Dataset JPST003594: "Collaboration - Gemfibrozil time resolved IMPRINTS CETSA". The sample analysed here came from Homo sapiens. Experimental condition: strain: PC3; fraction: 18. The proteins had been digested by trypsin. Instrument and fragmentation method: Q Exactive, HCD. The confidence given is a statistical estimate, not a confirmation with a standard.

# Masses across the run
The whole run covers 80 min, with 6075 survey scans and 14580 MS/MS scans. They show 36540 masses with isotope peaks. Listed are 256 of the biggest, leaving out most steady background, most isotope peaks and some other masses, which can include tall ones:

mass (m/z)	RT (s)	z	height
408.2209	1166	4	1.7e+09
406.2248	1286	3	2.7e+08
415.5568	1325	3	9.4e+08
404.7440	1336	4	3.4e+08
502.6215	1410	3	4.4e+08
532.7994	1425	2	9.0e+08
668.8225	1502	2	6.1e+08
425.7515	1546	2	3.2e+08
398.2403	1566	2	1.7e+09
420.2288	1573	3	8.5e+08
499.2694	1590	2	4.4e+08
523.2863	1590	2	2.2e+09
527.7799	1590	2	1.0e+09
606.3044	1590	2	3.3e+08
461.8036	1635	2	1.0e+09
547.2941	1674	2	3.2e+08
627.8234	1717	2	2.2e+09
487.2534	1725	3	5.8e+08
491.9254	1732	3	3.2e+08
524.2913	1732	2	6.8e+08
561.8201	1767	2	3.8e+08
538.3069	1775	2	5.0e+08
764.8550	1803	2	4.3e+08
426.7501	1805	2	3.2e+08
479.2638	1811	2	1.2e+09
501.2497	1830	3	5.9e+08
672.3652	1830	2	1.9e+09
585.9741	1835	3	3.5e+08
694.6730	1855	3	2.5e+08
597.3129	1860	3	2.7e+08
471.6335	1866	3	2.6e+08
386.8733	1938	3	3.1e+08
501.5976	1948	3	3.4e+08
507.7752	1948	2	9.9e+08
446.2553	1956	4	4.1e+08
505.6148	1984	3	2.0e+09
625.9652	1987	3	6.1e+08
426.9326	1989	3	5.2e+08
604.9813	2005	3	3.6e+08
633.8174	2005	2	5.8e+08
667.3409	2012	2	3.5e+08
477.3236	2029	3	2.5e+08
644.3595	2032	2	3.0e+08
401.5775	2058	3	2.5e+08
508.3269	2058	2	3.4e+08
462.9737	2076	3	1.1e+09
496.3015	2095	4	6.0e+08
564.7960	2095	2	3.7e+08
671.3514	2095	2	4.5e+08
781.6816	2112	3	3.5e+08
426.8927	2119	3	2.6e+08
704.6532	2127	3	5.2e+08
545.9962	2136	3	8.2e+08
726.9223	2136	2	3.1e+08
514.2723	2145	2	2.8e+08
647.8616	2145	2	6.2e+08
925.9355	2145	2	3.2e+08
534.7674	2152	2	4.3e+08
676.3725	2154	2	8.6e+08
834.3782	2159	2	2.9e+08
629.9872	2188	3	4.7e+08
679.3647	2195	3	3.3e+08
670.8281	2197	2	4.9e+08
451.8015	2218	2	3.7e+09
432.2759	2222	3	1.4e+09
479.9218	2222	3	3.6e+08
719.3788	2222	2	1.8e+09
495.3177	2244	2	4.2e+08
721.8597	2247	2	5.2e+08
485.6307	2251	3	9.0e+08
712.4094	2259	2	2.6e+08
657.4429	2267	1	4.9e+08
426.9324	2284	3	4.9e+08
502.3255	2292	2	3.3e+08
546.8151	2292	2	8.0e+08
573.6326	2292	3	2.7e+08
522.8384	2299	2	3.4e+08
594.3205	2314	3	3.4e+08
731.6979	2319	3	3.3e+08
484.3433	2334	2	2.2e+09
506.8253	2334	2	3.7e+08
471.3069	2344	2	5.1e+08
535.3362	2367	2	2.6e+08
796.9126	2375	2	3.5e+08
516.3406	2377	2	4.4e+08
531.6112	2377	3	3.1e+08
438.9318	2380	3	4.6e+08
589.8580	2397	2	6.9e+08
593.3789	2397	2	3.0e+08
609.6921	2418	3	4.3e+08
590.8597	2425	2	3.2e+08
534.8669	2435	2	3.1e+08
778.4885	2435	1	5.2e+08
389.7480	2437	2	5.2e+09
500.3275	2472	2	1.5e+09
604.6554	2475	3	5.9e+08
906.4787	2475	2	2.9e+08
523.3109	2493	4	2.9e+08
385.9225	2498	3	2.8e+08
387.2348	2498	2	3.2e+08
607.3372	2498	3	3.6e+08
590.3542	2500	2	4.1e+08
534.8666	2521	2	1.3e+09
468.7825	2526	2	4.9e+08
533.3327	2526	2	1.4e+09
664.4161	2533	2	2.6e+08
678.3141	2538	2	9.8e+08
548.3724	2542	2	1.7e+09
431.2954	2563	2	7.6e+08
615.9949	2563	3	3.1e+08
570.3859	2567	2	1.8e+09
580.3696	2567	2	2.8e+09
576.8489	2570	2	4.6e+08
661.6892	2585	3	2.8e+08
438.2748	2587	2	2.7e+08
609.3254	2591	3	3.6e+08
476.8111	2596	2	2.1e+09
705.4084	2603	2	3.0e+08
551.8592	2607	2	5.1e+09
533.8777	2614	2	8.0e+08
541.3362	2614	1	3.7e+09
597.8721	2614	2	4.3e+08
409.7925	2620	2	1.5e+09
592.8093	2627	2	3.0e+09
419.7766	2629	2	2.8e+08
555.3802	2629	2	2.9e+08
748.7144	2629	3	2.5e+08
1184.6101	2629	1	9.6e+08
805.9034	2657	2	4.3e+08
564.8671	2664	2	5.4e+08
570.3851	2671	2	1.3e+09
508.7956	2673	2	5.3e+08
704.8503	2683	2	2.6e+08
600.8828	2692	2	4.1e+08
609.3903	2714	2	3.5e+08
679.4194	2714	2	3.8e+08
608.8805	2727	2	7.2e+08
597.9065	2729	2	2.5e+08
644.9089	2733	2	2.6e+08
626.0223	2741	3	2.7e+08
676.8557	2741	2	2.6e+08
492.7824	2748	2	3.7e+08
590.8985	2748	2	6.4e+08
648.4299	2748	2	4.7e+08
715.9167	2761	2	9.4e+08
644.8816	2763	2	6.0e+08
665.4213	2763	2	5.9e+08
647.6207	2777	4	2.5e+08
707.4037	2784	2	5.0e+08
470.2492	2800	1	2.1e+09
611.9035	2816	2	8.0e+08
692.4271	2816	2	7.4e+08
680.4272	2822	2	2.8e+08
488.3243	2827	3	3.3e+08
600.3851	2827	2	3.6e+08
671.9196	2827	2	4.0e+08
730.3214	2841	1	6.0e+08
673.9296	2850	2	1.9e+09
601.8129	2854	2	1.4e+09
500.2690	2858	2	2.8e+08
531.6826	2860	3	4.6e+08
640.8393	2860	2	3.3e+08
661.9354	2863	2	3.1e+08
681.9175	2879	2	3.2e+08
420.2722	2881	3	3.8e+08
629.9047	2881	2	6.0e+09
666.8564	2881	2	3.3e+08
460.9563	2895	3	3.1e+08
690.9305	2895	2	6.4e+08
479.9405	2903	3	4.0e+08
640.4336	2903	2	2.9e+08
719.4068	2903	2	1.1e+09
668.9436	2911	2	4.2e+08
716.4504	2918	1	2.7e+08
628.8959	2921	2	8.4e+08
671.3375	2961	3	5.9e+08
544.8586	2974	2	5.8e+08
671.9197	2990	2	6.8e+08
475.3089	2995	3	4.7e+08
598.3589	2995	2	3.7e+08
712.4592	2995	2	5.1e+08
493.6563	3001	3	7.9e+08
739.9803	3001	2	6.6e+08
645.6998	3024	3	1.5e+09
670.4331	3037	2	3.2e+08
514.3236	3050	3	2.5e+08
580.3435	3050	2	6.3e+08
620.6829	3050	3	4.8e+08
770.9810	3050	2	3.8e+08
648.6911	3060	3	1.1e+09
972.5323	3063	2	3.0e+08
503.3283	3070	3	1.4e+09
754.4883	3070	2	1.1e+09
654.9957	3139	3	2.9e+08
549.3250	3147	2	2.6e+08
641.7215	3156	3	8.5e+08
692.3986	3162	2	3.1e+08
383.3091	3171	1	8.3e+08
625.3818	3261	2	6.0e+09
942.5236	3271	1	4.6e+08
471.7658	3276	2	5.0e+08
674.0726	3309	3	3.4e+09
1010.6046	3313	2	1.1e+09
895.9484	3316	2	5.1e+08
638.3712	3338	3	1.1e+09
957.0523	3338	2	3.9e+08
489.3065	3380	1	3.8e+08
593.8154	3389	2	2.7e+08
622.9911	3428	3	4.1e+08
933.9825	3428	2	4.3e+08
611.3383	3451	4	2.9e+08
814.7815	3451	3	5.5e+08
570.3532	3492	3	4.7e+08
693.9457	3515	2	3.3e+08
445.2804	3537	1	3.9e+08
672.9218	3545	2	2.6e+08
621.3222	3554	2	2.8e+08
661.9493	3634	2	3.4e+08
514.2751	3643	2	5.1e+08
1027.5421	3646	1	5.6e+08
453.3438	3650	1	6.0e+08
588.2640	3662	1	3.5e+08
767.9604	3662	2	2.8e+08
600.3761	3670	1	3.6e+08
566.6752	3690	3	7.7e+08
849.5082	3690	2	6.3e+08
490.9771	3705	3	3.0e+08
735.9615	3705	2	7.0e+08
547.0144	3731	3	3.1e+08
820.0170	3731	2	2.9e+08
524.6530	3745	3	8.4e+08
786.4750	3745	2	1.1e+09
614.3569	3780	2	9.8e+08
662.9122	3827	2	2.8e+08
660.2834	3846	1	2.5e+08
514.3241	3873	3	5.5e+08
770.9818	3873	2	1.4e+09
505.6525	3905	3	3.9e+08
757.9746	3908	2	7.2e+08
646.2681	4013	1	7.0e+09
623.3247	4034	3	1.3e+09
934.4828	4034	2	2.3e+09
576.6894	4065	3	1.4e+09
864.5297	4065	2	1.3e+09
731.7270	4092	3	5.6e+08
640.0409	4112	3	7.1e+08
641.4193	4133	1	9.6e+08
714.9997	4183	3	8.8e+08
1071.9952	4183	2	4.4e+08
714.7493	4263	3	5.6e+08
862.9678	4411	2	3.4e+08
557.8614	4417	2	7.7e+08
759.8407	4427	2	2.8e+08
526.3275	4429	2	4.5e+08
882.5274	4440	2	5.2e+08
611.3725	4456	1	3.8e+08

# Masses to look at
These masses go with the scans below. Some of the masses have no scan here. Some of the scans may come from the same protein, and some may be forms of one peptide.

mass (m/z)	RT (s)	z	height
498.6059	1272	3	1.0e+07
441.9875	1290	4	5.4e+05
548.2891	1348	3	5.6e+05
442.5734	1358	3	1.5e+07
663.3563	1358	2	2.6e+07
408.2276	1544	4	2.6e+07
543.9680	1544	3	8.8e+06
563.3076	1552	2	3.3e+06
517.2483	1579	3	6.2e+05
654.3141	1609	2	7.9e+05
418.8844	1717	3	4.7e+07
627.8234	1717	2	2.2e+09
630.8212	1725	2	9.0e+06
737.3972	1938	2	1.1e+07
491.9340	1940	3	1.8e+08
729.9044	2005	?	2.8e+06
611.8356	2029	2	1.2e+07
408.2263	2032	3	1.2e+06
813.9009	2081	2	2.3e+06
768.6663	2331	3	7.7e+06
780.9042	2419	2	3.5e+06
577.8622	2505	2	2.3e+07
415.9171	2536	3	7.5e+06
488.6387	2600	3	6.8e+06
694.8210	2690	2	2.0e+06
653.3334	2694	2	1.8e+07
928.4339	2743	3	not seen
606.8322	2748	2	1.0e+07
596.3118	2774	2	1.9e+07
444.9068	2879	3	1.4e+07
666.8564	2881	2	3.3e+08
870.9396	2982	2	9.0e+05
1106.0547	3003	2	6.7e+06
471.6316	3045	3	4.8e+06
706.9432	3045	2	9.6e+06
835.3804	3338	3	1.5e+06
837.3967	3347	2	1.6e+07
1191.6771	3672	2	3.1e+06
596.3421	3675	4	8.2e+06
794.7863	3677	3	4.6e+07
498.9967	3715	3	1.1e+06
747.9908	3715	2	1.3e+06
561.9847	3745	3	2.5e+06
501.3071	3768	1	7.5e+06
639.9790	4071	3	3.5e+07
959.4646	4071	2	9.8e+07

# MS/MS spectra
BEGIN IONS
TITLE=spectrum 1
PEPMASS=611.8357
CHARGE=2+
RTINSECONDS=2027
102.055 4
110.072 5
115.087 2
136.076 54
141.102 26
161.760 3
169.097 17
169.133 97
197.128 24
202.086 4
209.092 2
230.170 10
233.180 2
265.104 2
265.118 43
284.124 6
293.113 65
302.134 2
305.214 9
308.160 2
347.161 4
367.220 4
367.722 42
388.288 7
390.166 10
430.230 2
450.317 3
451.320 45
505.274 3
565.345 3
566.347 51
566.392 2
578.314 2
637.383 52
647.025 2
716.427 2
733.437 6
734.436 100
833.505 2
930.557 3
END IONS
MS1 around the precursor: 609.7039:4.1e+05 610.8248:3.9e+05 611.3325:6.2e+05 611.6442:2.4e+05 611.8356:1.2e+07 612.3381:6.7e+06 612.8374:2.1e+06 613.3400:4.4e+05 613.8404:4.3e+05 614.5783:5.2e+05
Shortlist: {"YEPVPADK[TMTpro]": 0.99}
Peak identities:
- 451.320: y1
- 566.347: y2
- 637.383: y3
- 734.436: y4
- 367.722: y4 2+
- 833.505: y5
- 930.557: y6
- 293.113: b2
- 390.166: b3
- 716.427: y4-H2O
- 265.118: a2
- 141.102: internal-PA-CO
- 169.097: internal-PA
- 169.133: internal-PV-CO
- 197.128: internal-PV
- 284.124: internal-PAD
- 102.055: imm(E)
- 136.076: imm(Y)
- 305.214: cleaved tag

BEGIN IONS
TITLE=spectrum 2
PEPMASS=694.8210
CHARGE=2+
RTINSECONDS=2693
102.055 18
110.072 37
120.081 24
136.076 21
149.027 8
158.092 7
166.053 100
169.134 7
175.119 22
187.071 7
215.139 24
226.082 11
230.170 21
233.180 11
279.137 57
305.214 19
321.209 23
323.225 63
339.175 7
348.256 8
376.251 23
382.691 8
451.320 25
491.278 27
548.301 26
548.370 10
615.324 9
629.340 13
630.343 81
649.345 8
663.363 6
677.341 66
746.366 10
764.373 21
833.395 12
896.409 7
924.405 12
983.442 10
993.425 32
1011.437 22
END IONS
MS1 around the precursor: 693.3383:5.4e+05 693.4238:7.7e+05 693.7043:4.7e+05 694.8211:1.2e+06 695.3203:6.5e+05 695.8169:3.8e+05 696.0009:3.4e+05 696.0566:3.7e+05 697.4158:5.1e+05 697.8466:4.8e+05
Shortlist: {"[TMTpro]-ADGESC[Carbamidomethyl]SVLM[Oxidation]": 0.99}
Peak identities:
- 166.053: y1
- 279.137: y2
- 376.251: b1
- 491.278: b2
- 548.301: b3
- 677.341: b4
- 764.373: b5
- 924.405: b6
- 1011.437: b7
- 215.139: y2-CH4SO
- 746.366: b5-H2O
- 993.425: b7-H2O
- 348.256: a1
- 649.345: a4
- 896.409: a6
- 983.442: a7
- 187.071: internal-GE
- 102.055: imm(E)
- 305.214: cleaved tag

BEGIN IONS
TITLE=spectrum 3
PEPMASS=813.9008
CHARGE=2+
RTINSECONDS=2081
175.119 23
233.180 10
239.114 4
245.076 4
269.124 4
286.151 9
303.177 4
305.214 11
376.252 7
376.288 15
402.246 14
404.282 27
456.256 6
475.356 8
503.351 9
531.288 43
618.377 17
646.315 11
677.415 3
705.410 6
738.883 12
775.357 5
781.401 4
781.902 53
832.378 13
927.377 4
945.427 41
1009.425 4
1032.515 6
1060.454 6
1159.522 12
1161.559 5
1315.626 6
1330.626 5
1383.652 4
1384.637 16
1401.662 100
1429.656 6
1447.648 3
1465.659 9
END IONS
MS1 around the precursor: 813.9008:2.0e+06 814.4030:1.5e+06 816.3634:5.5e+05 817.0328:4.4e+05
Shortlist: {"[TMTpro]-VVDSM[Oxidation]EDEVQR": 0.99}
Peak identities:
- 175.119: y1
- 303.177: y2
- 402.246: y3
- 531.288: y4
- 646.315: y5
- 775.357: y6
- 1009.425: y8
- 404.282: b1
- 503.351: b2
- 618.377: b3
- 705.410: b4
- 286.151: y2-NH3
- 945.427: y8-CH4SO
- 1060.454: y9-CH4SO
- 1159.522: y10-CH4SO
- 1032.515: b7-CH4SO
- 1161.559: b8-CH4SO
- 376.288: a1
- 475.356: a2
- 677.415: a4
- 781.902: prec-CH4SO 2+
- 305.214: cleaved tag

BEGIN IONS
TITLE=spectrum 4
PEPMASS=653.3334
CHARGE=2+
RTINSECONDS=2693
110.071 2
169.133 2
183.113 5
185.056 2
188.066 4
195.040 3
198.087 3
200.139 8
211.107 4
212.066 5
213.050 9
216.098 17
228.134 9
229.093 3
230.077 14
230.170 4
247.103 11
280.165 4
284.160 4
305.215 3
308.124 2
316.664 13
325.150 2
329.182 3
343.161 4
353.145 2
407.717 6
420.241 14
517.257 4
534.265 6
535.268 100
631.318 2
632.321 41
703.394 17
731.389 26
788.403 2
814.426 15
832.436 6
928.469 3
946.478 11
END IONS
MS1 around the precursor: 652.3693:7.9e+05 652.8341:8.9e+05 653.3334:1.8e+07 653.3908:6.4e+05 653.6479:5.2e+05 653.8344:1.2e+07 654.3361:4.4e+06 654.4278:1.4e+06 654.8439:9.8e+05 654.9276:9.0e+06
Shortlist: {"[TMTpro]-DDPVTNLNN": 0.99}
Peak identities:
- 247.103: y2
- 420.241: b1
- 535.268: b2
- 632.321: b3
- 731.389: b4
- 832.436: b5
- 946.478: b6
- 229.093: y2-H2O
- 230.077: y2-NH3
- 343.161: y3-NH3
- 517.257: b2-H2O
- 814.426: b5-H2O
- 928.469: b6-H2O
- 703.394: a4
- 198.087: internal-TN-H2O
- 200.139: internal-NL-CO
- 216.098: internal-TN
- 228.134: internal-NL
- 329.182: internal-TNL
- 305.215: cleaved tag

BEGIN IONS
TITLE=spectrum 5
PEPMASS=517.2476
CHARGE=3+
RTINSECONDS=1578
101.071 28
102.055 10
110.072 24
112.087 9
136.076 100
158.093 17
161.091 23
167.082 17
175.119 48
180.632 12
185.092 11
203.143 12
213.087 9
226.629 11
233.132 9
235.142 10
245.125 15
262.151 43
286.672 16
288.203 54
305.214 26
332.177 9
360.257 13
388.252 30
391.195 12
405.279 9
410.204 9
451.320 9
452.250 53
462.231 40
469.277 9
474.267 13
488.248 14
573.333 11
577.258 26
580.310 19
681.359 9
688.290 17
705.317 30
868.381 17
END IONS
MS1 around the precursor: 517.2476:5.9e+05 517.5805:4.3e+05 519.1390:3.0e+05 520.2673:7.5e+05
Shortlist: {"[TMTpro]-M[Oxidation]QTYQDAESR isolated at M+1": 0.99}
Peak identities:
- 175.119: y1
- 262.151: y2
- 391.195: y3
- 462.231: y4
- 577.258: y5
- 705.317: y6
- 868.381: y7
- 452.250: b1
- 580.310: b2
- 681.359: b3
- 158.093: y1-NH3
- 245.125: y2-NH3
- 688.290: y6-NH3
- 101.071: imm(Q)
- 102.055: imm(E)
- 112.087: imm(R-NH3)
- 136.076: imm(Y)
- 305.214: cleaved tag

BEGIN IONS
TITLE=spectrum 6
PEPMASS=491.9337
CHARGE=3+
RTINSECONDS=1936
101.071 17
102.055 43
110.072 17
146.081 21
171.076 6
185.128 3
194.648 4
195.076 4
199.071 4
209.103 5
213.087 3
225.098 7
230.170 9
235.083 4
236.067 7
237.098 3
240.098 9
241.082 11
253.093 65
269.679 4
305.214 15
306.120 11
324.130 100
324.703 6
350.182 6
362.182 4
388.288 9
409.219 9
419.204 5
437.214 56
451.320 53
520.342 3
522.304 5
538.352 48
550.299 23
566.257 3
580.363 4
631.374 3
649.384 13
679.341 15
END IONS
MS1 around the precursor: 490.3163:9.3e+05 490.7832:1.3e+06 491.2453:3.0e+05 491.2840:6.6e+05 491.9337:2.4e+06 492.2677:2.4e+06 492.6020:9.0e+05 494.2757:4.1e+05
Shortlist: {"DHALLEEQSK[TMTpro]": 0.99}
Peak identities:
- 451.320: y1
- 538.352: y2
- 269.679: y2 2+
- 253.093: b2
- 324.130: b3
- 437.214: b4
- 550.299: b5
- 679.341: b6
- 520.342: y2-H2O
- 649.384: y3-NH3
- 324.703: y3-H2O 2+
- 235.083: b2-H2O
- 306.120: b3-H2O
- 419.204: b4-H2O
- 225.098: a2
- 409.219: a4
- 522.304: a5
- 185.128: internal-AL
- 209.103: internal-HA
- 101.071: imm(Q)
- 102.055: imm(E)
- 110.072: imm(H)
- 305.214: cleaved tag

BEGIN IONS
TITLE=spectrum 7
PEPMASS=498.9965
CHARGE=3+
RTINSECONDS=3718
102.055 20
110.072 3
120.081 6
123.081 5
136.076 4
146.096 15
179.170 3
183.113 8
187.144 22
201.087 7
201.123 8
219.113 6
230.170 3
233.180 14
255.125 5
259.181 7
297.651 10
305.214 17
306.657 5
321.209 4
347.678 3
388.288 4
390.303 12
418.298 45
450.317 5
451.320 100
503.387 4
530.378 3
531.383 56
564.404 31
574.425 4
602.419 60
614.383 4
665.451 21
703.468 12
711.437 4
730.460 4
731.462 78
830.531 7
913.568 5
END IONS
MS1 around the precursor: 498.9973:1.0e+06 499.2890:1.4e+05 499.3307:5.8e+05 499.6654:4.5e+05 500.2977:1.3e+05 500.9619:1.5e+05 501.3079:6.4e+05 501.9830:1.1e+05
Shortlist: {"[TMTpro]-LLAEVTLK[TMTpro]": 0.99}
Peak identities:
- 451.320: y1
- 564.404: y2
- 665.451: y3
- 418.298: b1
- 531.383: b2
- 602.419: b3
- 731.462: b4
- 830.531: b5
- 913.568: b6-H2O
- 390.303: a1
- 503.387: a2
- 574.425: a3
- 703.468: a4
- 183.113: internal-VT-H2O
- 201.087: internal-AE
- 201.123: internal-VT
- 102.055: imm(E)
- 305.214: cleaved tag

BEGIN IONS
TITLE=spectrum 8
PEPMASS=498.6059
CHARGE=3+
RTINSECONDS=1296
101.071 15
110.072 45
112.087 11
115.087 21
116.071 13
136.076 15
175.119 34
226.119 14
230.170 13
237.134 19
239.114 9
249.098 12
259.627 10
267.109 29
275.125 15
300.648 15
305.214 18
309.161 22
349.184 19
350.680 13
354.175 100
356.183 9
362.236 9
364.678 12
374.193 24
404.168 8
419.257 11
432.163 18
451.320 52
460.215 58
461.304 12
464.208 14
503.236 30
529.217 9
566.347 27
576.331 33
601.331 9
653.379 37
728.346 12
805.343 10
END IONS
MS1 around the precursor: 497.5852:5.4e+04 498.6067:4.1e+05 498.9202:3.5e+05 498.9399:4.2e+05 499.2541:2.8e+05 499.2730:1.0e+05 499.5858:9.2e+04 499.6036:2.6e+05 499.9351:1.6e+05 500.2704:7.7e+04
Shortlist: {"VHHEPQLSDK[TMTpro]": 0.99}
Peak identities:
- 451.320: y1
- 566.347: y2
- 653.379: y3
- 237.134: b2
- 374.193: b3
- 503.236: b4
- 300.648: b5 2+
- 728.346: b6
- 364.678: b6 2+
- 356.183: b3-H2O
- 404.168: internal-HHE
- 101.071: imm(Q)
- 110.072: imm(H)
- 305.214: cleaved tag

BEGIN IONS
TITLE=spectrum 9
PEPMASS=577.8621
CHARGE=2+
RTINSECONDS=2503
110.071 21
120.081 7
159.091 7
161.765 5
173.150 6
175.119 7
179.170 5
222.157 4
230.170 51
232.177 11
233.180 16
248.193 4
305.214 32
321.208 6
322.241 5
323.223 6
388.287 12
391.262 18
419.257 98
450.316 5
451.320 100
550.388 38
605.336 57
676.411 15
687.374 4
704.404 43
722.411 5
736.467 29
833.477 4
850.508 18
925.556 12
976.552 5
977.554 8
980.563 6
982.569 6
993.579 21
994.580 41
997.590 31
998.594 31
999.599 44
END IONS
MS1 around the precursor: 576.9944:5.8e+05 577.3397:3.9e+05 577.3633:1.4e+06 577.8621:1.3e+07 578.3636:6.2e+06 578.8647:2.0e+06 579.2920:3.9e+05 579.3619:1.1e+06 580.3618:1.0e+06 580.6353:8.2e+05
Shortlist: no confident match

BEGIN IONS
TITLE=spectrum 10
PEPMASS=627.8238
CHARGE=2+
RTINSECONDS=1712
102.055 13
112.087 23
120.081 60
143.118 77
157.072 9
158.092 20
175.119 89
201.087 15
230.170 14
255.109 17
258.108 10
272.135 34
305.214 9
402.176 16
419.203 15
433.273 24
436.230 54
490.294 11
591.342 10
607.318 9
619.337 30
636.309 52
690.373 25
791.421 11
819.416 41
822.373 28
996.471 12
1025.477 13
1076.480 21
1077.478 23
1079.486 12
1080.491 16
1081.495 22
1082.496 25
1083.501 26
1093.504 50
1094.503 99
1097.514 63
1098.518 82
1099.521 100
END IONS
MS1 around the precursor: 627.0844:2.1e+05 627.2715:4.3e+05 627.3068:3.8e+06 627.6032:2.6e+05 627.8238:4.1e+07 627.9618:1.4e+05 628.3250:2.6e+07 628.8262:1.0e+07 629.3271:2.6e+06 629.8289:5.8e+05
Shortlist: {"[TMTpro]-QGEAEFNR": 0.99}
Peak identities:
- 175.119: y1
- 436.230: y3
- 636.309: y5
- 822.373: y7
- 433.273: b1
- 490.294: b2
- 619.337: b3
- 690.373: b4
- 819.416: b5
- 158.092: y1-NH3
- 272.135: y2-NH3
- 419.203: y3-NH3
- 591.342: a3
- 791.421: a5
- 258.108: internal-GEA
- 102.055: imm(E)
- 112.087: imm(R-NH3)
- 120.081: imm(F)
- 305.214: cleaved tag

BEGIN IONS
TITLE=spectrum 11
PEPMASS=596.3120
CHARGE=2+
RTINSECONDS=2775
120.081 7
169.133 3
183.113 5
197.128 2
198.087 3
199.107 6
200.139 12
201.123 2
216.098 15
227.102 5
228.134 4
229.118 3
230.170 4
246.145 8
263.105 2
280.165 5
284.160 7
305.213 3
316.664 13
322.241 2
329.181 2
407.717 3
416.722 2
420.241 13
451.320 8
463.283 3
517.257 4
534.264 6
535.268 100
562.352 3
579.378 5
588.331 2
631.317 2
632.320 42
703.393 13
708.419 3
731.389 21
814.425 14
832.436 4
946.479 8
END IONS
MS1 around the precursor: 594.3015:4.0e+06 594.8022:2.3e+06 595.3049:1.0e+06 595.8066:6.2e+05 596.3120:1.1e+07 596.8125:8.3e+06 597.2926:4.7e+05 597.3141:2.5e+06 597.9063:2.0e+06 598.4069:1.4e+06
Relative to scan 4, this peptide measures about 114.04 Da lighter. Shared peaks include that scan's b1, b2, b3, b4, b5 and b6.
Shortlist: {"[TMTpro]-DDPVTNLN": 0.99}
Peak identities:
- 246.145: y2
- 420.241: b1
- 535.268: b2
- 632.320: b3
- 731.389: b4
- 832.436: b5
- 946.479: b6
- 228.134: y2-H2O
- 229.118: y2-NH3
- 517.257: b2-H2O
- 814.425: b5-H2O
- 703.393: a4
- 169.133: internal-PV-CO
- 183.113: internal-VT-H2O
- 197.128: internal-PV
- 198.087: internal-TN-H2O
- 201.123: internal-VT
- 216.098: internal-TN
- 329.181: internal-TNL
- 305.213: cleaved tag

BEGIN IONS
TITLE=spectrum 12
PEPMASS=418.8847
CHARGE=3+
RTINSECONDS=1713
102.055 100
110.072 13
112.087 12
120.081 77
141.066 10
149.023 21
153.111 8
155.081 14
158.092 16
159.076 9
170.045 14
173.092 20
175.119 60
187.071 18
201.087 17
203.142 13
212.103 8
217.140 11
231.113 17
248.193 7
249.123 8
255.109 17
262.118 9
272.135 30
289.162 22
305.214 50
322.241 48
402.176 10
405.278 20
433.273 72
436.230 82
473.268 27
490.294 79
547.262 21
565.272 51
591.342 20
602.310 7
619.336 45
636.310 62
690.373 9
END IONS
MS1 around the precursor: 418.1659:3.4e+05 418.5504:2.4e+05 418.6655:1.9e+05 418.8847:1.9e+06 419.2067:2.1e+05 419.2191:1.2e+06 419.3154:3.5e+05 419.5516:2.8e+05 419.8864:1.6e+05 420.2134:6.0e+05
Same neutral mass as scan 10, at another charge and at about the same time. Shared peaks include that scan's b1, b2, b3, b4, y1, y3 and y5.
Shortlist: {"[TMTpro]-QGEAEFNR": 0.99}
Peak identities:
- 175.119: y1
- 289.162: y2
- 436.230: y3
- 565.272: y4
- 636.310: y5
- 433.273: b1
- 490.294: b2
- 619.336: b3
- 690.373: b4
- 158.092: y1-NH3
- 272.135: y2-NH3
- 547.262: y4-H2O
- 473.268: b2-NH3
- 602.310: b3-NH3
- 405.278: a1
- 591.342: a3
- 159.076: internal-GE-CO
- 173.092: internal-EA-CO
- 187.071: internal-GE
- 201.087: internal-EA
- 262.118: internal-FN
- 102.055: imm(E)
- 112.087: imm(R-NH3)
- 120.081: imm(F)
- 305.214: cleaved tag

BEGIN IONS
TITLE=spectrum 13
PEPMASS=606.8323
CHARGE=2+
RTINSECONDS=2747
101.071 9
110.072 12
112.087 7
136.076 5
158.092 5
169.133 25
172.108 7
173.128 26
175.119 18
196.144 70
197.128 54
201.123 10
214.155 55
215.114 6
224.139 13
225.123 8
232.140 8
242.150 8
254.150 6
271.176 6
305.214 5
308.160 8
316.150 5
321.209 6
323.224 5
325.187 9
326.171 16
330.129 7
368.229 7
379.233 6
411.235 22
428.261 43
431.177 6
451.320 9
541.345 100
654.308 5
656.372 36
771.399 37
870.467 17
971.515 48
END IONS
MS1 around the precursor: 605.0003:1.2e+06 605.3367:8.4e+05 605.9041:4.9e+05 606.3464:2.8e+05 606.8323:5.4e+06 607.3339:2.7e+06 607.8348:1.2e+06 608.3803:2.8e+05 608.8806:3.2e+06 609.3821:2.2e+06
Shortlist: unknown

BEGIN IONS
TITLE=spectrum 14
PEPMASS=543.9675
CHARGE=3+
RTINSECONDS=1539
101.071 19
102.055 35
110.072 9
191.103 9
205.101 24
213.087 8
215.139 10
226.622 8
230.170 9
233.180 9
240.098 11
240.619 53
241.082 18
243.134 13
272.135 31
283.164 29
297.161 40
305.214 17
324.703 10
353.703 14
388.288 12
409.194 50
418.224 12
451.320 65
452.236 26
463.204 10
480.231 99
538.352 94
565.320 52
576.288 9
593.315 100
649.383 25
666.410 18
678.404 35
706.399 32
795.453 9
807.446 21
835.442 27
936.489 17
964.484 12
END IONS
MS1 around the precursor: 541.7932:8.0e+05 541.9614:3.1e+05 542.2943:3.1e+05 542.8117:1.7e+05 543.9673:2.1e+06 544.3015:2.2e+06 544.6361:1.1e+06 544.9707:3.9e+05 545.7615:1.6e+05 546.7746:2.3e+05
Compared with scan 6, this peptide measures about 156.10 Da heavier. The peaks in common include that scan's y1 and y2. Moved by the same mass: scan 6's b2 to 409.194 (b3 here), b3 to 480.231 (b4 here), b4 to 593.315 (b5 here), b5 to 706.399 (b6 here), b6 to 835.442 (b7 here).
Shortlist: {"RDHALLEEQSK[TMTpro]": 0.99}
Peak identities:
- 451.320: y1
- 538.352: y2
- 666.410: y3
- 795.453: y4
- 272.135: b2
- 409.194: b3
- 205.101: b3 2+
- 480.231: b4
- 240.619: b4 2+
- 593.315: b5
- 297.161: b5 2+
- 706.399: b6
- 353.703: b6 2+
- 835.442: b7
- 418.224: b7 2+
- 964.484: b8
- 649.383: y3-NH3
- 324.703: y3-H2O 2+
- 463.204: b4-NH3
- 576.288: b5-NH3
- 452.236: a4
- 565.320: a5
- 678.404: a6
- 807.446: a7
- 936.489: a8
- 215.139: internal-LE-CO
- 243.134: internal-LE
- 101.071: imm(Q)
- 102.055: imm(E)
- 110.072: imm(H)
- 305.214: cleaved tag

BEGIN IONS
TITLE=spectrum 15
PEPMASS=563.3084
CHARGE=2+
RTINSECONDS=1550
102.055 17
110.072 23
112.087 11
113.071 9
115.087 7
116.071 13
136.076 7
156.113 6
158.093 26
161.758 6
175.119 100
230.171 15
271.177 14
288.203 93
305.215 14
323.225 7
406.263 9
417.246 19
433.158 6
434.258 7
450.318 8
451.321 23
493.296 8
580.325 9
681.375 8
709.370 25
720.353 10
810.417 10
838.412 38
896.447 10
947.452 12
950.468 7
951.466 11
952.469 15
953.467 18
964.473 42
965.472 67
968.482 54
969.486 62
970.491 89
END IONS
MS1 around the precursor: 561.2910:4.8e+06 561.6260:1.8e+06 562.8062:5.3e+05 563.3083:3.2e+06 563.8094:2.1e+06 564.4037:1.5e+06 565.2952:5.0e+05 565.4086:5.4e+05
Shortlist: {"[TMTpro]-TSSEELR": 0.99}
Peak identities:
- 175.119: y1
- 288.203: y2
- 417.246: y3
- 720.353: y6
- 406.263: b1
- 493.296: b2
- 580.325: b3
- 709.370: b4
- 838.412: b5
- 158.093: y1-NH3
- 271.177: y2-NH3
- 681.375: a4
- 810.417: a5
- 433.158: internal-SSEE
- 102.055: imm(E)
- 112.087: imm(R-NH3)
- 305.215: cleaved tag

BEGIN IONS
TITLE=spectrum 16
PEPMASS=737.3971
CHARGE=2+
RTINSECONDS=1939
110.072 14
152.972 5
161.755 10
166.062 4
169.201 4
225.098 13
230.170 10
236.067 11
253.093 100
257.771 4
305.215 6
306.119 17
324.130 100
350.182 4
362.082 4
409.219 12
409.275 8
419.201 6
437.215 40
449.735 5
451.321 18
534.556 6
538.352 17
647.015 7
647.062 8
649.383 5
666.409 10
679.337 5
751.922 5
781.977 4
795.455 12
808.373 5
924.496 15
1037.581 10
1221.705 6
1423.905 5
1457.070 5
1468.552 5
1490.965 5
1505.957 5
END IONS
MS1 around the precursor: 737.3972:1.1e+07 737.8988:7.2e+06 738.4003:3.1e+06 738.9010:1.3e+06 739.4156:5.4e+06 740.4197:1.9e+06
The same neutral mass as scan 6, in a different charge state and at about the same time. The peaks in common include that scan's b2, b3, b4, b6, y1 and y2.
Shortlist: {"DHALLEEQSK[TMTpro]": 0.99}
Peak identities:
- 451.321: y1
- 538.352: y2
- 666.409: y3
- 795.455: y4
- 924.496: y5
- 1037.581: y6
- 1221.705: y8
- 253.093: b2
- 324.130: b3
- 437.215: b4
- 679.337: b6
- 649.383: y3-NH3
- 306.119: b3-H2O
- 419.201: b4-H2O
- 225.098: a2
- 409.219: a4
- 110.072: imm(H)
- 305.215: cleaved tag

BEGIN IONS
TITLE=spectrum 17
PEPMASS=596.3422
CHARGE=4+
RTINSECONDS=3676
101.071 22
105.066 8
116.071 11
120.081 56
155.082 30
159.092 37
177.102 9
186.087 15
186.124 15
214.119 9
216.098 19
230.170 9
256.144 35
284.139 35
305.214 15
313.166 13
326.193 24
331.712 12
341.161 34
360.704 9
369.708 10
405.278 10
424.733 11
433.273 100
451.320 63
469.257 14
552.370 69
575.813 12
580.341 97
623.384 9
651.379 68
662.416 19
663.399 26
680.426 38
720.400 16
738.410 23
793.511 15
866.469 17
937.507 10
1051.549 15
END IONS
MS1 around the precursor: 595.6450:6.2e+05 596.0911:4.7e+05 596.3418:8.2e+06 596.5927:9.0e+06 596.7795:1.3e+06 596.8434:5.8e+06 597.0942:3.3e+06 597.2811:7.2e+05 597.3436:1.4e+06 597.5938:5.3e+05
Shortlist: {"[TMTpro]-QFASQANVVGPWIQTK[TMTpro]": 0.99}
Peak identities:
- 451.320: y1
- 552.370: y2
- 680.426: y3
- 793.511: y4
- 433.273: b1
- 580.341: b2
- 651.379: b3
- 738.410: b4
- 866.469: b5
- 937.507: b6
- 1051.549: b7
- 662.416: y3-H2O
- 663.399: y3-NH3
- 331.712: y3-H2O 2+
- 720.400: b4-H2O
- 405.278: a1
- 623.384: a3
- 155.082: internal-GP
- 186.087: internal-AN
- 186.124: internal-NV-CO
- 214.119: internal-NV
- 216.098: internal-SQ
- 256.144: internal-PW-CO
- 284.139: internal-PW
- 341.161: internal-GPW
- 101.071: imm(Q)
- 120.081: imm(F)
- 159.092: imm(W)
- 305.214: cleaved tag

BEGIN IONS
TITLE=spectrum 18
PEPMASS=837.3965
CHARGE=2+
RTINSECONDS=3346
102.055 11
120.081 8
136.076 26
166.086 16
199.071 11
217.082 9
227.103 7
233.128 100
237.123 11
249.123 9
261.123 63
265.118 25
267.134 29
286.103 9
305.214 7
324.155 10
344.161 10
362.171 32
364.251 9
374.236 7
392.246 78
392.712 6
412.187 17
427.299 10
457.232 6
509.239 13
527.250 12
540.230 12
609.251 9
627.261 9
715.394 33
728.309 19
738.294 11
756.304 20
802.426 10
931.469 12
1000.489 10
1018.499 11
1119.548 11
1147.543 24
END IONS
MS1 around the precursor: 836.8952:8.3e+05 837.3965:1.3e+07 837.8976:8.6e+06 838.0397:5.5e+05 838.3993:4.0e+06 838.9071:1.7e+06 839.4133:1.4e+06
Shortlist: {"[TMTpro]-SPPESESEPYTF": 0.99}
Peak identities:
- 166.086: y1
- 267.134: y2
- 527.250: y4
- 392.246: b1
- 715.394: b4
- 802.426: b5
- 931.469: b6
- 1018.499: b7
- 1147.543: b8
- 249.123: y2-H2O
- 412.187: y3-H2O
- 509.239: y4-H2O
- 1000.489: b7-H2O
- 364.251: a1
- 1119.548: a8
- 199.071: internal-ES-H2O
- 217.082: internal-ES
- 227.103: internal-PE
- 233.128: internal-PY-CO
- 237.123: internal-YT-CO
- 261.123: internal-PY
- 265.118: internal-YT
- 324.155: internal-PPE
- 344.161: internal-PYT-H2O
- 362.171: internal-PYT
- 540.230: internal-PPESE
- 627.261: internal-PPESES
- 102.055: imm(E)
- 120.081: imm(F)
- 136.076: imm(Y)
- 305.214: cleaved tag

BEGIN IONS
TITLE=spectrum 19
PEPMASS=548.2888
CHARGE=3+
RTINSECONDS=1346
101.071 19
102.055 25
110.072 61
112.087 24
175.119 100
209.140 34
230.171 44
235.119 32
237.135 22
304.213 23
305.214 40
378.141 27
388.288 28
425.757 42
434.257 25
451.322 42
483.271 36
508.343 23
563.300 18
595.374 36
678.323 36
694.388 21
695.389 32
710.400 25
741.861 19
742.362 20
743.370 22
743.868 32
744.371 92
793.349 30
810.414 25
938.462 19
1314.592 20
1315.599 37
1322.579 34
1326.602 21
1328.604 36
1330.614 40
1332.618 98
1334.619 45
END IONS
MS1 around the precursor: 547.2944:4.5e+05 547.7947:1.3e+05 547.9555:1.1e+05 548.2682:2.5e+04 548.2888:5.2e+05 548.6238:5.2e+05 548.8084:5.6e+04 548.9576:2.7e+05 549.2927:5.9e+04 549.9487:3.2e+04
Shortlist: {"[TMTpro]-EEDDNEK[TMTpro]R": 0.99}
Peak identities:
- 175.119: y1
- 304.213: y2 2+
- 425.757: y4 2+
- 483.271: y5 2+
- 434.257: b1
- 563.300: b2
- 678.323: b3
- 793.349: b4
- 102.055: imm(E)
- 112.087: imm(R-NH3)
- 305.214: cleaved tag

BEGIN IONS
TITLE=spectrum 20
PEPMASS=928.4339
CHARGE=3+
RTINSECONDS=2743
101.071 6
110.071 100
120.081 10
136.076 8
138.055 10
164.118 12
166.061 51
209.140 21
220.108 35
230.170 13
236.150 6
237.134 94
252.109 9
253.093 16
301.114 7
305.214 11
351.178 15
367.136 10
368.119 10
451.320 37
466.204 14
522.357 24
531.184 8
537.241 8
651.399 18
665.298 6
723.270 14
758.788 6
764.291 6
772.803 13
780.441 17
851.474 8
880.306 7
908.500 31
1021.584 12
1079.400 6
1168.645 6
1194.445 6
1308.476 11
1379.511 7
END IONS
Shortlist: {"VHNDAQSFDYDHDAFLGAEEAK[TMTpro]": 0.99}
Peak identities:
- 451.320: y1
- 522.357: y2
- 651.399: y3
- 780.441: y4
- 851.474: y5
- 908.500: y6
- 1021.584: y7
- 1168.645: y8
- 237.134: b2
- 351.178: b3
- 466.204: b4
- 537.241: b5
- 665.298: b6
- 772.803: b13 2+
- 764.291: b13-NH3 2+
- 209.140: a2
- 252.109: internal-HN
- 253.093: internal-DH
- 301.114: internal-NDA
- 367.136: internal-HND
- 368.119: internal-DHD
- 531.184: internal-DYDH
- 101.071: imm(Q)
- 110.071: imm(H)
- 120.081: imm(F)
- 136.076: imm(Y)
- 305.214: cleaved tag

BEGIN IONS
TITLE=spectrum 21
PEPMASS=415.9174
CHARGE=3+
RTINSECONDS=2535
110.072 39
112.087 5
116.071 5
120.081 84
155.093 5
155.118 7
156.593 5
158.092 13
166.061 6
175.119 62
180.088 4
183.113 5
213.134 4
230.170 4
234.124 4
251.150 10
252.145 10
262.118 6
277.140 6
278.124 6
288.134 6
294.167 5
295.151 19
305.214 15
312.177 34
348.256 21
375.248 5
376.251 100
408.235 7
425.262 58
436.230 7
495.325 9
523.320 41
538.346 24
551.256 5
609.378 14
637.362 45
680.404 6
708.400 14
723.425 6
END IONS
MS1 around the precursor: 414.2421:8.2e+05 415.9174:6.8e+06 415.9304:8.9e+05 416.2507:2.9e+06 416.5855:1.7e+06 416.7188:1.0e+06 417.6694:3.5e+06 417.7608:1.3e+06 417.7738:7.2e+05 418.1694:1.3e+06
Shortlist: {"[TMTpro]-AFNALIHR": 0.99}
Peak identities:
- 175.119: y1
- 312.177: y2
- 156.593: y2 2+
- 425.262: y3
- 213.134: y3 2+
- 538.346: y4
- 609.378: y5
- 723.425: y6
- 376.251: b1
- 523.320: b2
- 637.362: b3
- 708.400: b4
- 158.092: y1-NH3
- 294.167: y2-H2O
- 295.151: y2-NH3
- 408.235: y3-NH3
- 348.256: a1
- 495.325: a2
- 680.404: a4
- 234.124: internal-FN-CO
- 251.150: internal-IH
- 262.118: internal-FN
- 110.072: imm(H)
- 112.087: imm(R-NH3)
- 120.081: imm(F)
- 305.214: cleaved tag

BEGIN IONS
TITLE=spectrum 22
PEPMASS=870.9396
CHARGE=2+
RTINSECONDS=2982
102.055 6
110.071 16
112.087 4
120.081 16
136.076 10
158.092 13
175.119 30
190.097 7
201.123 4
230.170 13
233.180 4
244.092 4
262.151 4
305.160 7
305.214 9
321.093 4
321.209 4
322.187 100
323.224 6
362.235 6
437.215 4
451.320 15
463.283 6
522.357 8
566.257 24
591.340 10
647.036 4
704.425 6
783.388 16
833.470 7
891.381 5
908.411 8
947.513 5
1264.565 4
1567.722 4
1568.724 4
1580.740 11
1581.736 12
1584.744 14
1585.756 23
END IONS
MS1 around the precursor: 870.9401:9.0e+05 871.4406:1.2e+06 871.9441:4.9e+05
Shortlist: {"[TMTpro]-GTQIENIDEDFR": 0.99}
Peak identities:
- 175.119: y1
- 322.187: y2
- 437.215: y3
- 566.257: y4
- 908.411: y7
- 362.235: b1
- 463.283: b2
- 591.340: b3
- 704.425: b4
- 833.470: b5
- 947.513: b6
- 158.092: y1-NH3
- 305.160: y2-NH3
- 891.381: y7-NH3
- 244.092: internal-EN
- 102.055: imm(E)
- 112.087: imm(R-NH3)
- 120.081: imm(F)
- 305.214: cleaved tag

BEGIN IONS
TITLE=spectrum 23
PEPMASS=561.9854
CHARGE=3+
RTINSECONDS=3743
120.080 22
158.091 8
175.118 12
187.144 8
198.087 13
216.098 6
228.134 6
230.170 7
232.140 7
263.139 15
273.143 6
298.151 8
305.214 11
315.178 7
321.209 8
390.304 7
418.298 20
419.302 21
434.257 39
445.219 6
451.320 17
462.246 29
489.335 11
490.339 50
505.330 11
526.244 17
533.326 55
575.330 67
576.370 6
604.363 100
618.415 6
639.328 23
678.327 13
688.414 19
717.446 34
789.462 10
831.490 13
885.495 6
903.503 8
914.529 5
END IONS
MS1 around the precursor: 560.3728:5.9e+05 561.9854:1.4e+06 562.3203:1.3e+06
Shortlist: {"[TMTpro]-EVALNTIIFM[Oxidation]GR": 0.99}
Peak identities:
- 175.118: y1
- 232.140: y2
- 526.244: y4
- 639.328: y5
- 434.257: b1
- 533.326: b2
- 604.363: b3
- 717.446: b4
- 831.490: b5
- 158.091: y1-NH3
- 315.178: y3-CH4SO
- 462.246: y4-CH4SO
- 575.330: y5-CH4SO
- 688.414: y6-CH4SO
- 789.462: y7-CH4SO
- 903.503: y8-CH4SO
- 914.529: b6-H2O
- 505.330: a2
- 576.370: a3
- 198.087: internal-NT-H2O
- 216.098: internal-NT
- 228.134: internal-LN
- 120.080: imm(F)
- 305.214: cleaved tag

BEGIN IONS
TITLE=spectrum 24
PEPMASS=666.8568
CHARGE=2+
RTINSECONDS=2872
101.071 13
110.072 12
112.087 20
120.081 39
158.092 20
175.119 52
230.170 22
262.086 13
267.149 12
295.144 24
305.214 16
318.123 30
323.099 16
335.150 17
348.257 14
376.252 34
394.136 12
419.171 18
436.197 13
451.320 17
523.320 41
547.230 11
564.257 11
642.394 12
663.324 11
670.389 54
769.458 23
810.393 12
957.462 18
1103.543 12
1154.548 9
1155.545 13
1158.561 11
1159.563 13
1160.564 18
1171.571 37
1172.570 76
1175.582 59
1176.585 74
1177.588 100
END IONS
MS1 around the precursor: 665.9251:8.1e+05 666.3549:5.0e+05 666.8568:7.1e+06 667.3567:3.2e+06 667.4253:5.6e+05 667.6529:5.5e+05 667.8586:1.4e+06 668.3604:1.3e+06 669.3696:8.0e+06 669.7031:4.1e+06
Shortlist: {"[TMTpro]-AFFVQTC[Carbamidomethyl]R": 0.99}
Peak identities:
- 175.119: y1
- 335.150: y2
- 436.197: y3
- 564.257: y4
- 663.324: y5
- 810.393: y6
- 957.462: y7
- 376.252: b1
- 523.320: b2
- 670.389: b3
- 769.458: b4
- 158.092: y1-NH3
- 318.123: y2-NH3
- 419.171: y3-NH3
- 547.230: y4-NH3
- 348.257: a1
- 642.394: a3
- 262.086: internal-TC[Carbamidomethyl]
- 267.149: internal-FF-CO
- 295.144: internal-FF
- 101.071: imm(Q)
- 112.087: imm(R-NH3)
- 120.081: imm(F)
- 305.214: cleaved tag

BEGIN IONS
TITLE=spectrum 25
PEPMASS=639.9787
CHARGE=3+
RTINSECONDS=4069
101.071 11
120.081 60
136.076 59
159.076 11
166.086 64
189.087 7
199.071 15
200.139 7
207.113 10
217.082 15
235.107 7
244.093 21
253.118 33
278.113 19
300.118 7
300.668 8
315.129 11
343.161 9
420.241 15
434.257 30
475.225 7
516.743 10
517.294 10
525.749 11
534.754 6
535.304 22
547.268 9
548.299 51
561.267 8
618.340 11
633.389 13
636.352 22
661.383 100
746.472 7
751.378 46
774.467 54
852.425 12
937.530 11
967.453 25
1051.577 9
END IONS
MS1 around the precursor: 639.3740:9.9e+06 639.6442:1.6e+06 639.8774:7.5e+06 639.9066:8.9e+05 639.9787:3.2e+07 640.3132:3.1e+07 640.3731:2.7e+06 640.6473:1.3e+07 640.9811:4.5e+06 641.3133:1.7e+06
Shortlist: {"[TMTpro]-ETTDTDTADQVIASF": 0.99}
Peak identities:
- 166.086: y1
- 253.118: y2
- 434.257: b1
- 535.304: b2
- 636.352: b3
- 751.378: b4
- 852.425: b5
- 967.453: b6
- 235.107: y2-H2O
- 517.294: b2-H2O
- 618.340: b3-H2O
- 315.129: internal-ADQ
- 343.161: internal-DQV
- 101.071: imm(Q)
- 120.081: imm(F)

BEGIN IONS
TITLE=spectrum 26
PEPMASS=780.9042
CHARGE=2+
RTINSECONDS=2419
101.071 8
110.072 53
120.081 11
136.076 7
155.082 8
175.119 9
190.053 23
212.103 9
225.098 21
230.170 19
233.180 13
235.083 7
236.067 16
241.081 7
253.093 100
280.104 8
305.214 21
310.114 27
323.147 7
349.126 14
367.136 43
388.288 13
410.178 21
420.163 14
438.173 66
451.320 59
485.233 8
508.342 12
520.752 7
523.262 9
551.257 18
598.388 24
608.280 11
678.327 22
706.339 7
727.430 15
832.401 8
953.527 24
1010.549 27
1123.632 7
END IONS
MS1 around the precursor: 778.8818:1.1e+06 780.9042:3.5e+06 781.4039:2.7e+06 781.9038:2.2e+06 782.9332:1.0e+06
Shortlist: {"DHGGALGPEEFK[TMTpro]": 0.99}
Peak identities:
- 451.320: y1
- 598.388: y2
- 727.430: y3
- 953.527: y5
- 1010.549: y6
- 1123.632: y7
- 253.093: b2
- 310.114: b3
- 367.136: b4
- 438.173: b5
- 551.257: b6
- 608.280: b7
- 235.083: b2-H2O
- 349.126: b4-H2O
- 420.163: b5-H2O
- 225.098: a2
- 410.178: a5
- 523.262: a6
- 155.082: internal-GP
- 323.147: internal-HGGA
- 110.072: imm(H)
- 120.081: imm(F)
- 305.214: cleaved tag

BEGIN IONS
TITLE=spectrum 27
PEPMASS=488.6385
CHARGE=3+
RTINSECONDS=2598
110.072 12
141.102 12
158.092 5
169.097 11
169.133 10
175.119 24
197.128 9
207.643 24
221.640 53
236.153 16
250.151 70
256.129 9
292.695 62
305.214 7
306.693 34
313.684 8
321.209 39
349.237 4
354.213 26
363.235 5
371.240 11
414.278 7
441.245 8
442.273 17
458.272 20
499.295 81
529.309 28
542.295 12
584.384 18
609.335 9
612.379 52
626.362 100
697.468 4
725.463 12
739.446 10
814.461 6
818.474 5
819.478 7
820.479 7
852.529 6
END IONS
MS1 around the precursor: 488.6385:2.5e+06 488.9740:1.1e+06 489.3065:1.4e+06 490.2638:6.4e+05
Shortlist: {"[TMTpro]-HGLLLPASPVR": 0.99}
Peak identities:
- 175.119: y1
- 371.240: y3
- 458.272: y4
- 529.309: y5
- 626.362: y6
- 313.684: y6 2+
- 739.446: y7
- 852.529: y8
- 442.273: b1
- 221.640: b1 2+
- 499.295: b2
- 250.151: b2 2+
- 612.379: b3
- 306.693: b3 2+
- 725.463: b4
- 363.235: b4 2+
- 158.092: y1-NH3
- 354.213: y3-NH3
- 441.245: y4-NH3
- 609.335: y6-NH3
- 414.278: a1
- 584.384: a3
- 697.468: a4
- 141.102: internal-PA-CO
- 169.097: internal-PA
- 169.133: internal-PV-CO
- 197.128: internal-PV
- 256.129: internal-PAS
- 110.072: imm(H)
- 305.214: cleaved tag

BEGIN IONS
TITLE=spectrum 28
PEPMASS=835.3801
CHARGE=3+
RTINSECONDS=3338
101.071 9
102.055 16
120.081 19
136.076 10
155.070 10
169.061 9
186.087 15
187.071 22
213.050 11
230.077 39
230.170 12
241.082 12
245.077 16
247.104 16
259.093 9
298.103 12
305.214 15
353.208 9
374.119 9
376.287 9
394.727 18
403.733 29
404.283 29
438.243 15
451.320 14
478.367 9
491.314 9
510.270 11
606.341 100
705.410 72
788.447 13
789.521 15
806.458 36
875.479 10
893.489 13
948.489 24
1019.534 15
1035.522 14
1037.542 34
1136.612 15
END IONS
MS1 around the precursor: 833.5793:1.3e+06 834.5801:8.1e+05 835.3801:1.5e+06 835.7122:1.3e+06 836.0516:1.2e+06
Shortlist: {"[TMTpro]-VSDVTSSGVQSFDEEEGEANN": 0.90}
Peak identities:
- 247.104: y2
- 404.283: b1
- 491.314: b2
- 606.341: b3
- 705.410: b4
- 806.458: b5
- 893.489: b6
- 1037.542: b8
- 1136.612: b9
- 230.077: y2-NH3
- 788.447: b5-H2O
- 875.479: b6-H2O
- 1019.534: b8-H2O
- 376.287: a1
- 169.061: internal-EG-H2O
- 186.087: internal-AN
- 187.071: internal-EG
- 241.082: internal-EE-H2O
- 245.077: internal-DE
- 259.093: internal-EE
- 374.119: internal-DEE
- 101.071: imm(Q)
- 102.055: imm(E)
- 120.081: imm(F)
- 305.214: cleaved tag

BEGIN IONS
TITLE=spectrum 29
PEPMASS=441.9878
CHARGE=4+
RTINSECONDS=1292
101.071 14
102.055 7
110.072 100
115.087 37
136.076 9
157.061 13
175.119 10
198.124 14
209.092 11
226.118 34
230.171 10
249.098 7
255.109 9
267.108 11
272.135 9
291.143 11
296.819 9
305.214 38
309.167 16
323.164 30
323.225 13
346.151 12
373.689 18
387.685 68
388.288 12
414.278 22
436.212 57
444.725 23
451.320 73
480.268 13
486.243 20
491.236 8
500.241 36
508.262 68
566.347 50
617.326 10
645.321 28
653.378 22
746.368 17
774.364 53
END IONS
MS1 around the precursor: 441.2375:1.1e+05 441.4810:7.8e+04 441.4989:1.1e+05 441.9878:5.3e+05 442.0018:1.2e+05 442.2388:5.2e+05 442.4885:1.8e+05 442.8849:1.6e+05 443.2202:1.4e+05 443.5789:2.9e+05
Compared with scan 8, the neutral mass is about 271.13 Da heavier. The peaks in common include scan 8's y1, y2 and y3. Shifted by that mass, divided by the ion's charge: scan 8's b2 to 508.262 (b4 here), b3 to 645.321 (b5 here), b4 to 774.364 (b6 here), b5 2+ to 436.212 (b7 2+ here), b6 2+ to 500.241 (b8 2+ here).
Shortlist: {"DRVHHEPQLSDK[TMTpro]": 0.99}
Peak identities:
- 451.320: y1
- 566.347: y2
- 653.378: y3
- 272.135: b2
- 508.262: b4
- 645.321: b5
- 323.164: b5 2+
- 774.364: b6
- 387.685: b6 2+
- 436.212: b7 2+
- 291.143: b7 3+
- 500.241: b8 2+
- 255.109: b2-NH3
- 491.236: b4-NH3
- 480.268: a4
- 617.326: a5
- 746.368: a6
- 198.124: internal-PQ-CO
- 226.118: internal-PQ
- 249.098: internal-HE-H2O
- 267.108: internal-HE
- 101.071: imm(Q)
- 102.055: imm(E)
- 110.072: imm(H)
- 305.214: cleaved tag

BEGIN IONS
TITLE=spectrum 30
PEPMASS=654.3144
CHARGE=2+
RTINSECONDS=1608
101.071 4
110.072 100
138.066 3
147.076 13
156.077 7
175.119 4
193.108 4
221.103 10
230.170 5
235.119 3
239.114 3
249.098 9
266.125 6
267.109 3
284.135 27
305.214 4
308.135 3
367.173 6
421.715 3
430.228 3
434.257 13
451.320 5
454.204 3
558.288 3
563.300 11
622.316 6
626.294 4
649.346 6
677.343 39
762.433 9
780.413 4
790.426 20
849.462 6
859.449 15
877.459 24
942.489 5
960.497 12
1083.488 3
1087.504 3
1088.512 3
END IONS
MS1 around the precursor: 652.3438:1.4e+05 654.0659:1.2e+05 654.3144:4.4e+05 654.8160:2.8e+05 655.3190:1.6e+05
Shortlist: {"[TMTpro]-EENLSM[Oxidation]HQ": 0.99}
Peak identities:
- 147.076: y1
- 284.135: y2
- 434.257: b1
- 563.300: b2
- 677.343: b3
- 790.426: b4
- 877.459: b5
- 266.125: y2-H2O
- 267.109: y2-NH3
- 367.173: y3-CH4SO
- 454.204: y4-CH4SO
- 859.449: b5-H2O
- 960.497: b6-CH4SO
- 649.346: a3
- 762.433: a4
- 849.462: a5
- 622.316: prec-CH4SO 2+
- 101.071: imm(Q)
- 110.072: imm(H)
- 305.214: cleaved tag

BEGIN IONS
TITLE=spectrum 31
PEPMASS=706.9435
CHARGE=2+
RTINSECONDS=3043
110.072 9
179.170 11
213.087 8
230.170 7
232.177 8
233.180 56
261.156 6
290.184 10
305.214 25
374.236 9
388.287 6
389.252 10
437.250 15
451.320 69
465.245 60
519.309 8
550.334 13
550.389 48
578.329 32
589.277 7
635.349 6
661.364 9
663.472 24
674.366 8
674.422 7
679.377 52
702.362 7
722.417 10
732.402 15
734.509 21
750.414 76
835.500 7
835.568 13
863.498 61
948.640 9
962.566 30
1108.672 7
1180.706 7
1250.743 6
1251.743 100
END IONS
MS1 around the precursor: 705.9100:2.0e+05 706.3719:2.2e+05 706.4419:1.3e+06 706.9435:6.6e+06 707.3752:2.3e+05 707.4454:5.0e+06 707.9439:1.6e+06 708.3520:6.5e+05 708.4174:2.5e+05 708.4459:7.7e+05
Shortlist: {"[TMTpro]-C[Carbamidomethyl]LTAIVK[TMTpro]": 0.99}
Peak identities:
- 451.320: y1
- 550.389: y2
- 663.472: y3
- 734.509: y4
- 948.640: y6
- 465.245: b1
- 578.329: b2
- 679.377: b3
- 750.414: b4
- 863.498: b5
- 962.566: b6
- 661.364: b3-H2O
- 732.402: b4-H2O
- 437.250: a1
- 550.334: a2
- 722.417: a4
- 835.500: a5
- 305.214: cleaved tag

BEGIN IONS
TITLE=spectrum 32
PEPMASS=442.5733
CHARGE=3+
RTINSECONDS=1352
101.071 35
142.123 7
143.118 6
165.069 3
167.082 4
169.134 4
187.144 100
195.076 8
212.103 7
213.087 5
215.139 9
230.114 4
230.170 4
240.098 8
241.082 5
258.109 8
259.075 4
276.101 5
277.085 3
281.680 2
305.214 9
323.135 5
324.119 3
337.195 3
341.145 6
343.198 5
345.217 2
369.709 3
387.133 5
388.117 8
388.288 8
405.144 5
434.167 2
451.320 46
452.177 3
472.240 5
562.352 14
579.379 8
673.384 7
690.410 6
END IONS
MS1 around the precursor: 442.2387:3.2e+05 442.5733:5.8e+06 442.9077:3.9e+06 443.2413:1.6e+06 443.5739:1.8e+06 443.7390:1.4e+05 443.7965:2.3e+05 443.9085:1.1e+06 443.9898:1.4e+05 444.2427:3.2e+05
Shortlist: {"TIQEM[Oxidation]QQK[TMTpro]": 0.99}
Peak identities:
- 451.320: y1
- 579.379: y2
- 215.139: b2
- 343.198: b3
- 472.240: b4
- 562.352: y2-NH3
- 281.680: y2-NH3 2+
- 690.410: y3-NH3
- 187.144: a2
- 230.114: internal-QE-CO
- 240.098: internal-QE-H2O
- 258.109: internal-QE
- 259.075: internal-EM[Oxidation]-H2O
- 276.101: internal-M[Oxidation]Q
- 277.085: internal-EM[Oxidation]
- 387.133: internal-QEM[Oxidation]-H2O
- 405.144: internal-QEM[Oxidation]
- 101.071: imm(Q)
- 305.214: cleaved tag

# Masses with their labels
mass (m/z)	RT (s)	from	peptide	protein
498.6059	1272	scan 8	VHHEPQLSDK[TMTpro]	CALU
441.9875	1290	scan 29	DRVHHEPQLSDK[TMTpro]	CALU
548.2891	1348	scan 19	[TMTpro]-EEDDNEK[TMTpro]R	CDV3
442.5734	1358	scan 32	TIQEM[Oxidation]QQK[TMTpro]	ACTN4
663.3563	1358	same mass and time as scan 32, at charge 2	TIQEM[Oxidation]QQK[TMTpro]	ACTN4
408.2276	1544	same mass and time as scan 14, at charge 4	RDHALLEEQSK[TMTpro]	ACTN4
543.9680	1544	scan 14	RDHALLEEQSK[TMTpro]	ACTN4
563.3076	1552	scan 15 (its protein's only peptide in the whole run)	[TMTpro]-TSSEELR	SLAIN2 (rests on one peptide)
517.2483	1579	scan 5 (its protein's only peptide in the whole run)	[TMTpro]-M[Oxidation]QTYQDAESR isolated at M+1	NT5DC2 (rests on one peptide)
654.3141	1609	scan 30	[TMTpro]-EENLSM[Oxidation]HQ	TPM1 (or a close relative)
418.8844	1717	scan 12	[TMTpro]-QGEAEFNR	ACTN4
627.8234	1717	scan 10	[TMTpro]-QGEAEFNR	ACTN4
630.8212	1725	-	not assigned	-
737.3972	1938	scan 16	DHALLEEQSK[TMTpro]	ACTN4
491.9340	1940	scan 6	DHALLEEQSK[TMTpro]	ACTN4
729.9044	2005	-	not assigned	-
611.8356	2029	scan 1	YEPVPADK[TMTpro]	SHFL
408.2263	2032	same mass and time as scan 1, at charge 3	YEPVPADK[TMTpro]	SHFL
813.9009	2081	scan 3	[TMTpro]-VVDSM[Oxidation]EDEVQR	FARSA
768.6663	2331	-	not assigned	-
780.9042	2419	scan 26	DHGGALGPEEFK[TMTpro]	ACTN4
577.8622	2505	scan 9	not assigned	-
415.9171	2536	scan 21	[TMTpro]-AFNALIHR	ACTN4 (or a close relative)
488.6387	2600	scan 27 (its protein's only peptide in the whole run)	[TMTpro]-HGLLLPASPVR	PABIR1 (rests on one peptide)
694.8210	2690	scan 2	[TMTpro]-ADGESC[Carbamidomethyl]SVLM[Oxidation]	SERPINC1 of Bos taurus, a contaminant
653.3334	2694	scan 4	[TMTpro]-DDPVTNLNN	ACTN4
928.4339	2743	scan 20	VHNDAQSFDYDHDAFLGAEEAK[TMTpro]	CALU
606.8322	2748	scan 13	not assigned	-
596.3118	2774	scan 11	[TMTpro]-DDPVTNLN	ACTN4
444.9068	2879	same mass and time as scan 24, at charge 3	[TMTpro]-AFFVQTC[Carbamidomethyl]R	HMGB1 (or a close relative)
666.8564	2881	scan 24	[TMTpro]-AFFVQTC[Carbamidomethyl]R	HMGB1 (or a close relative)
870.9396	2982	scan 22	[TMTpro]-GTQIENIDEDFR	ACTN4
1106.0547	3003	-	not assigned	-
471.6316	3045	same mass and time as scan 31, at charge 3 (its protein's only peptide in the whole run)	[TMTpro]-C[Carbamidomethyl]LTAIVK[TMTpro]	ANXA1 (rests on one peptide)
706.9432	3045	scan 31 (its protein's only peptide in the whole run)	[TMTpro]-C[Carbamidomethyl]LTAIVK[TMTpro]	ANXA1 (rests on one peptide)
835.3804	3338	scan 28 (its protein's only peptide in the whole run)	[TMTpro]-VSDVTSSGVQSFDEEEGEANN	FAM131B (rests on one peptide)
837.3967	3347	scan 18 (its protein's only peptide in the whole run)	[TMTpro]-SPPESESEPYTF	CDCP1 (rests on one peptide)
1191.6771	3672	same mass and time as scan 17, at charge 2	[TMTpro]-QFASQANVVGPWIQTK[TMTpro]	ACTN4
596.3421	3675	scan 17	[TMTpro]-QFASQANVVGPWIQTK[TMTpro]	ACTN4
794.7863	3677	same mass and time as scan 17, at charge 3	[TMTpro]-QFASQANVVGPWIQTK[TMTpro]	ACTN4
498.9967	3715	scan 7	[TMTpro]-LLAEVTLK[TMTpro]	FARSA
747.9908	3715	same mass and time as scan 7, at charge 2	[TMTpro]-LLAEVTLK[TMTpro]	FARSA
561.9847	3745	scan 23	[TMTpro]-EVALNTIIFM[Oxidation]GR	SERPINC1 of Bos taurus, a contaminant
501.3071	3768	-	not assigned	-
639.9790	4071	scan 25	[TMTpro]-ETTDTDTADQVIASF	ACTN4
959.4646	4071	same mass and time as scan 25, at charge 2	[TMTpro]-ETTDTDTADQVIASF	ACTN4

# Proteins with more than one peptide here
- Scans 2 and 23: 2 peptides of Antithrombin-III (SERPINC1, P41361, Bos taurus), a common contaminant. These scans cover residues 275-284 and 447-458 of its 465 residues.
- Scans 3 and 7: 2 peptides of Phenylalanine--tRNA ligase alpha subunit (FARSA, Q9Y285). These scans cover residues 128-138 and 164-171 of its 508 residues.
- Scans 4, 6, 10, 11, 12, 14, 16, 17, 21, 22, 25, 26 and 32: 11 peptides of Alpha-actinin-4 (ACTN4, O43707). These scans cover residues 68-79, 197-204, 218-226, 324-331, 633-643, 653-668, 780-791, 806-813 and 838-852 of its 911 residues. 1 of the peptides could also come from a close relative.
- Scans 8, 20 and 29: 3 peptides of Calumenin (CALU, O43852). These scans cover residues 26-59 of its 315 residues.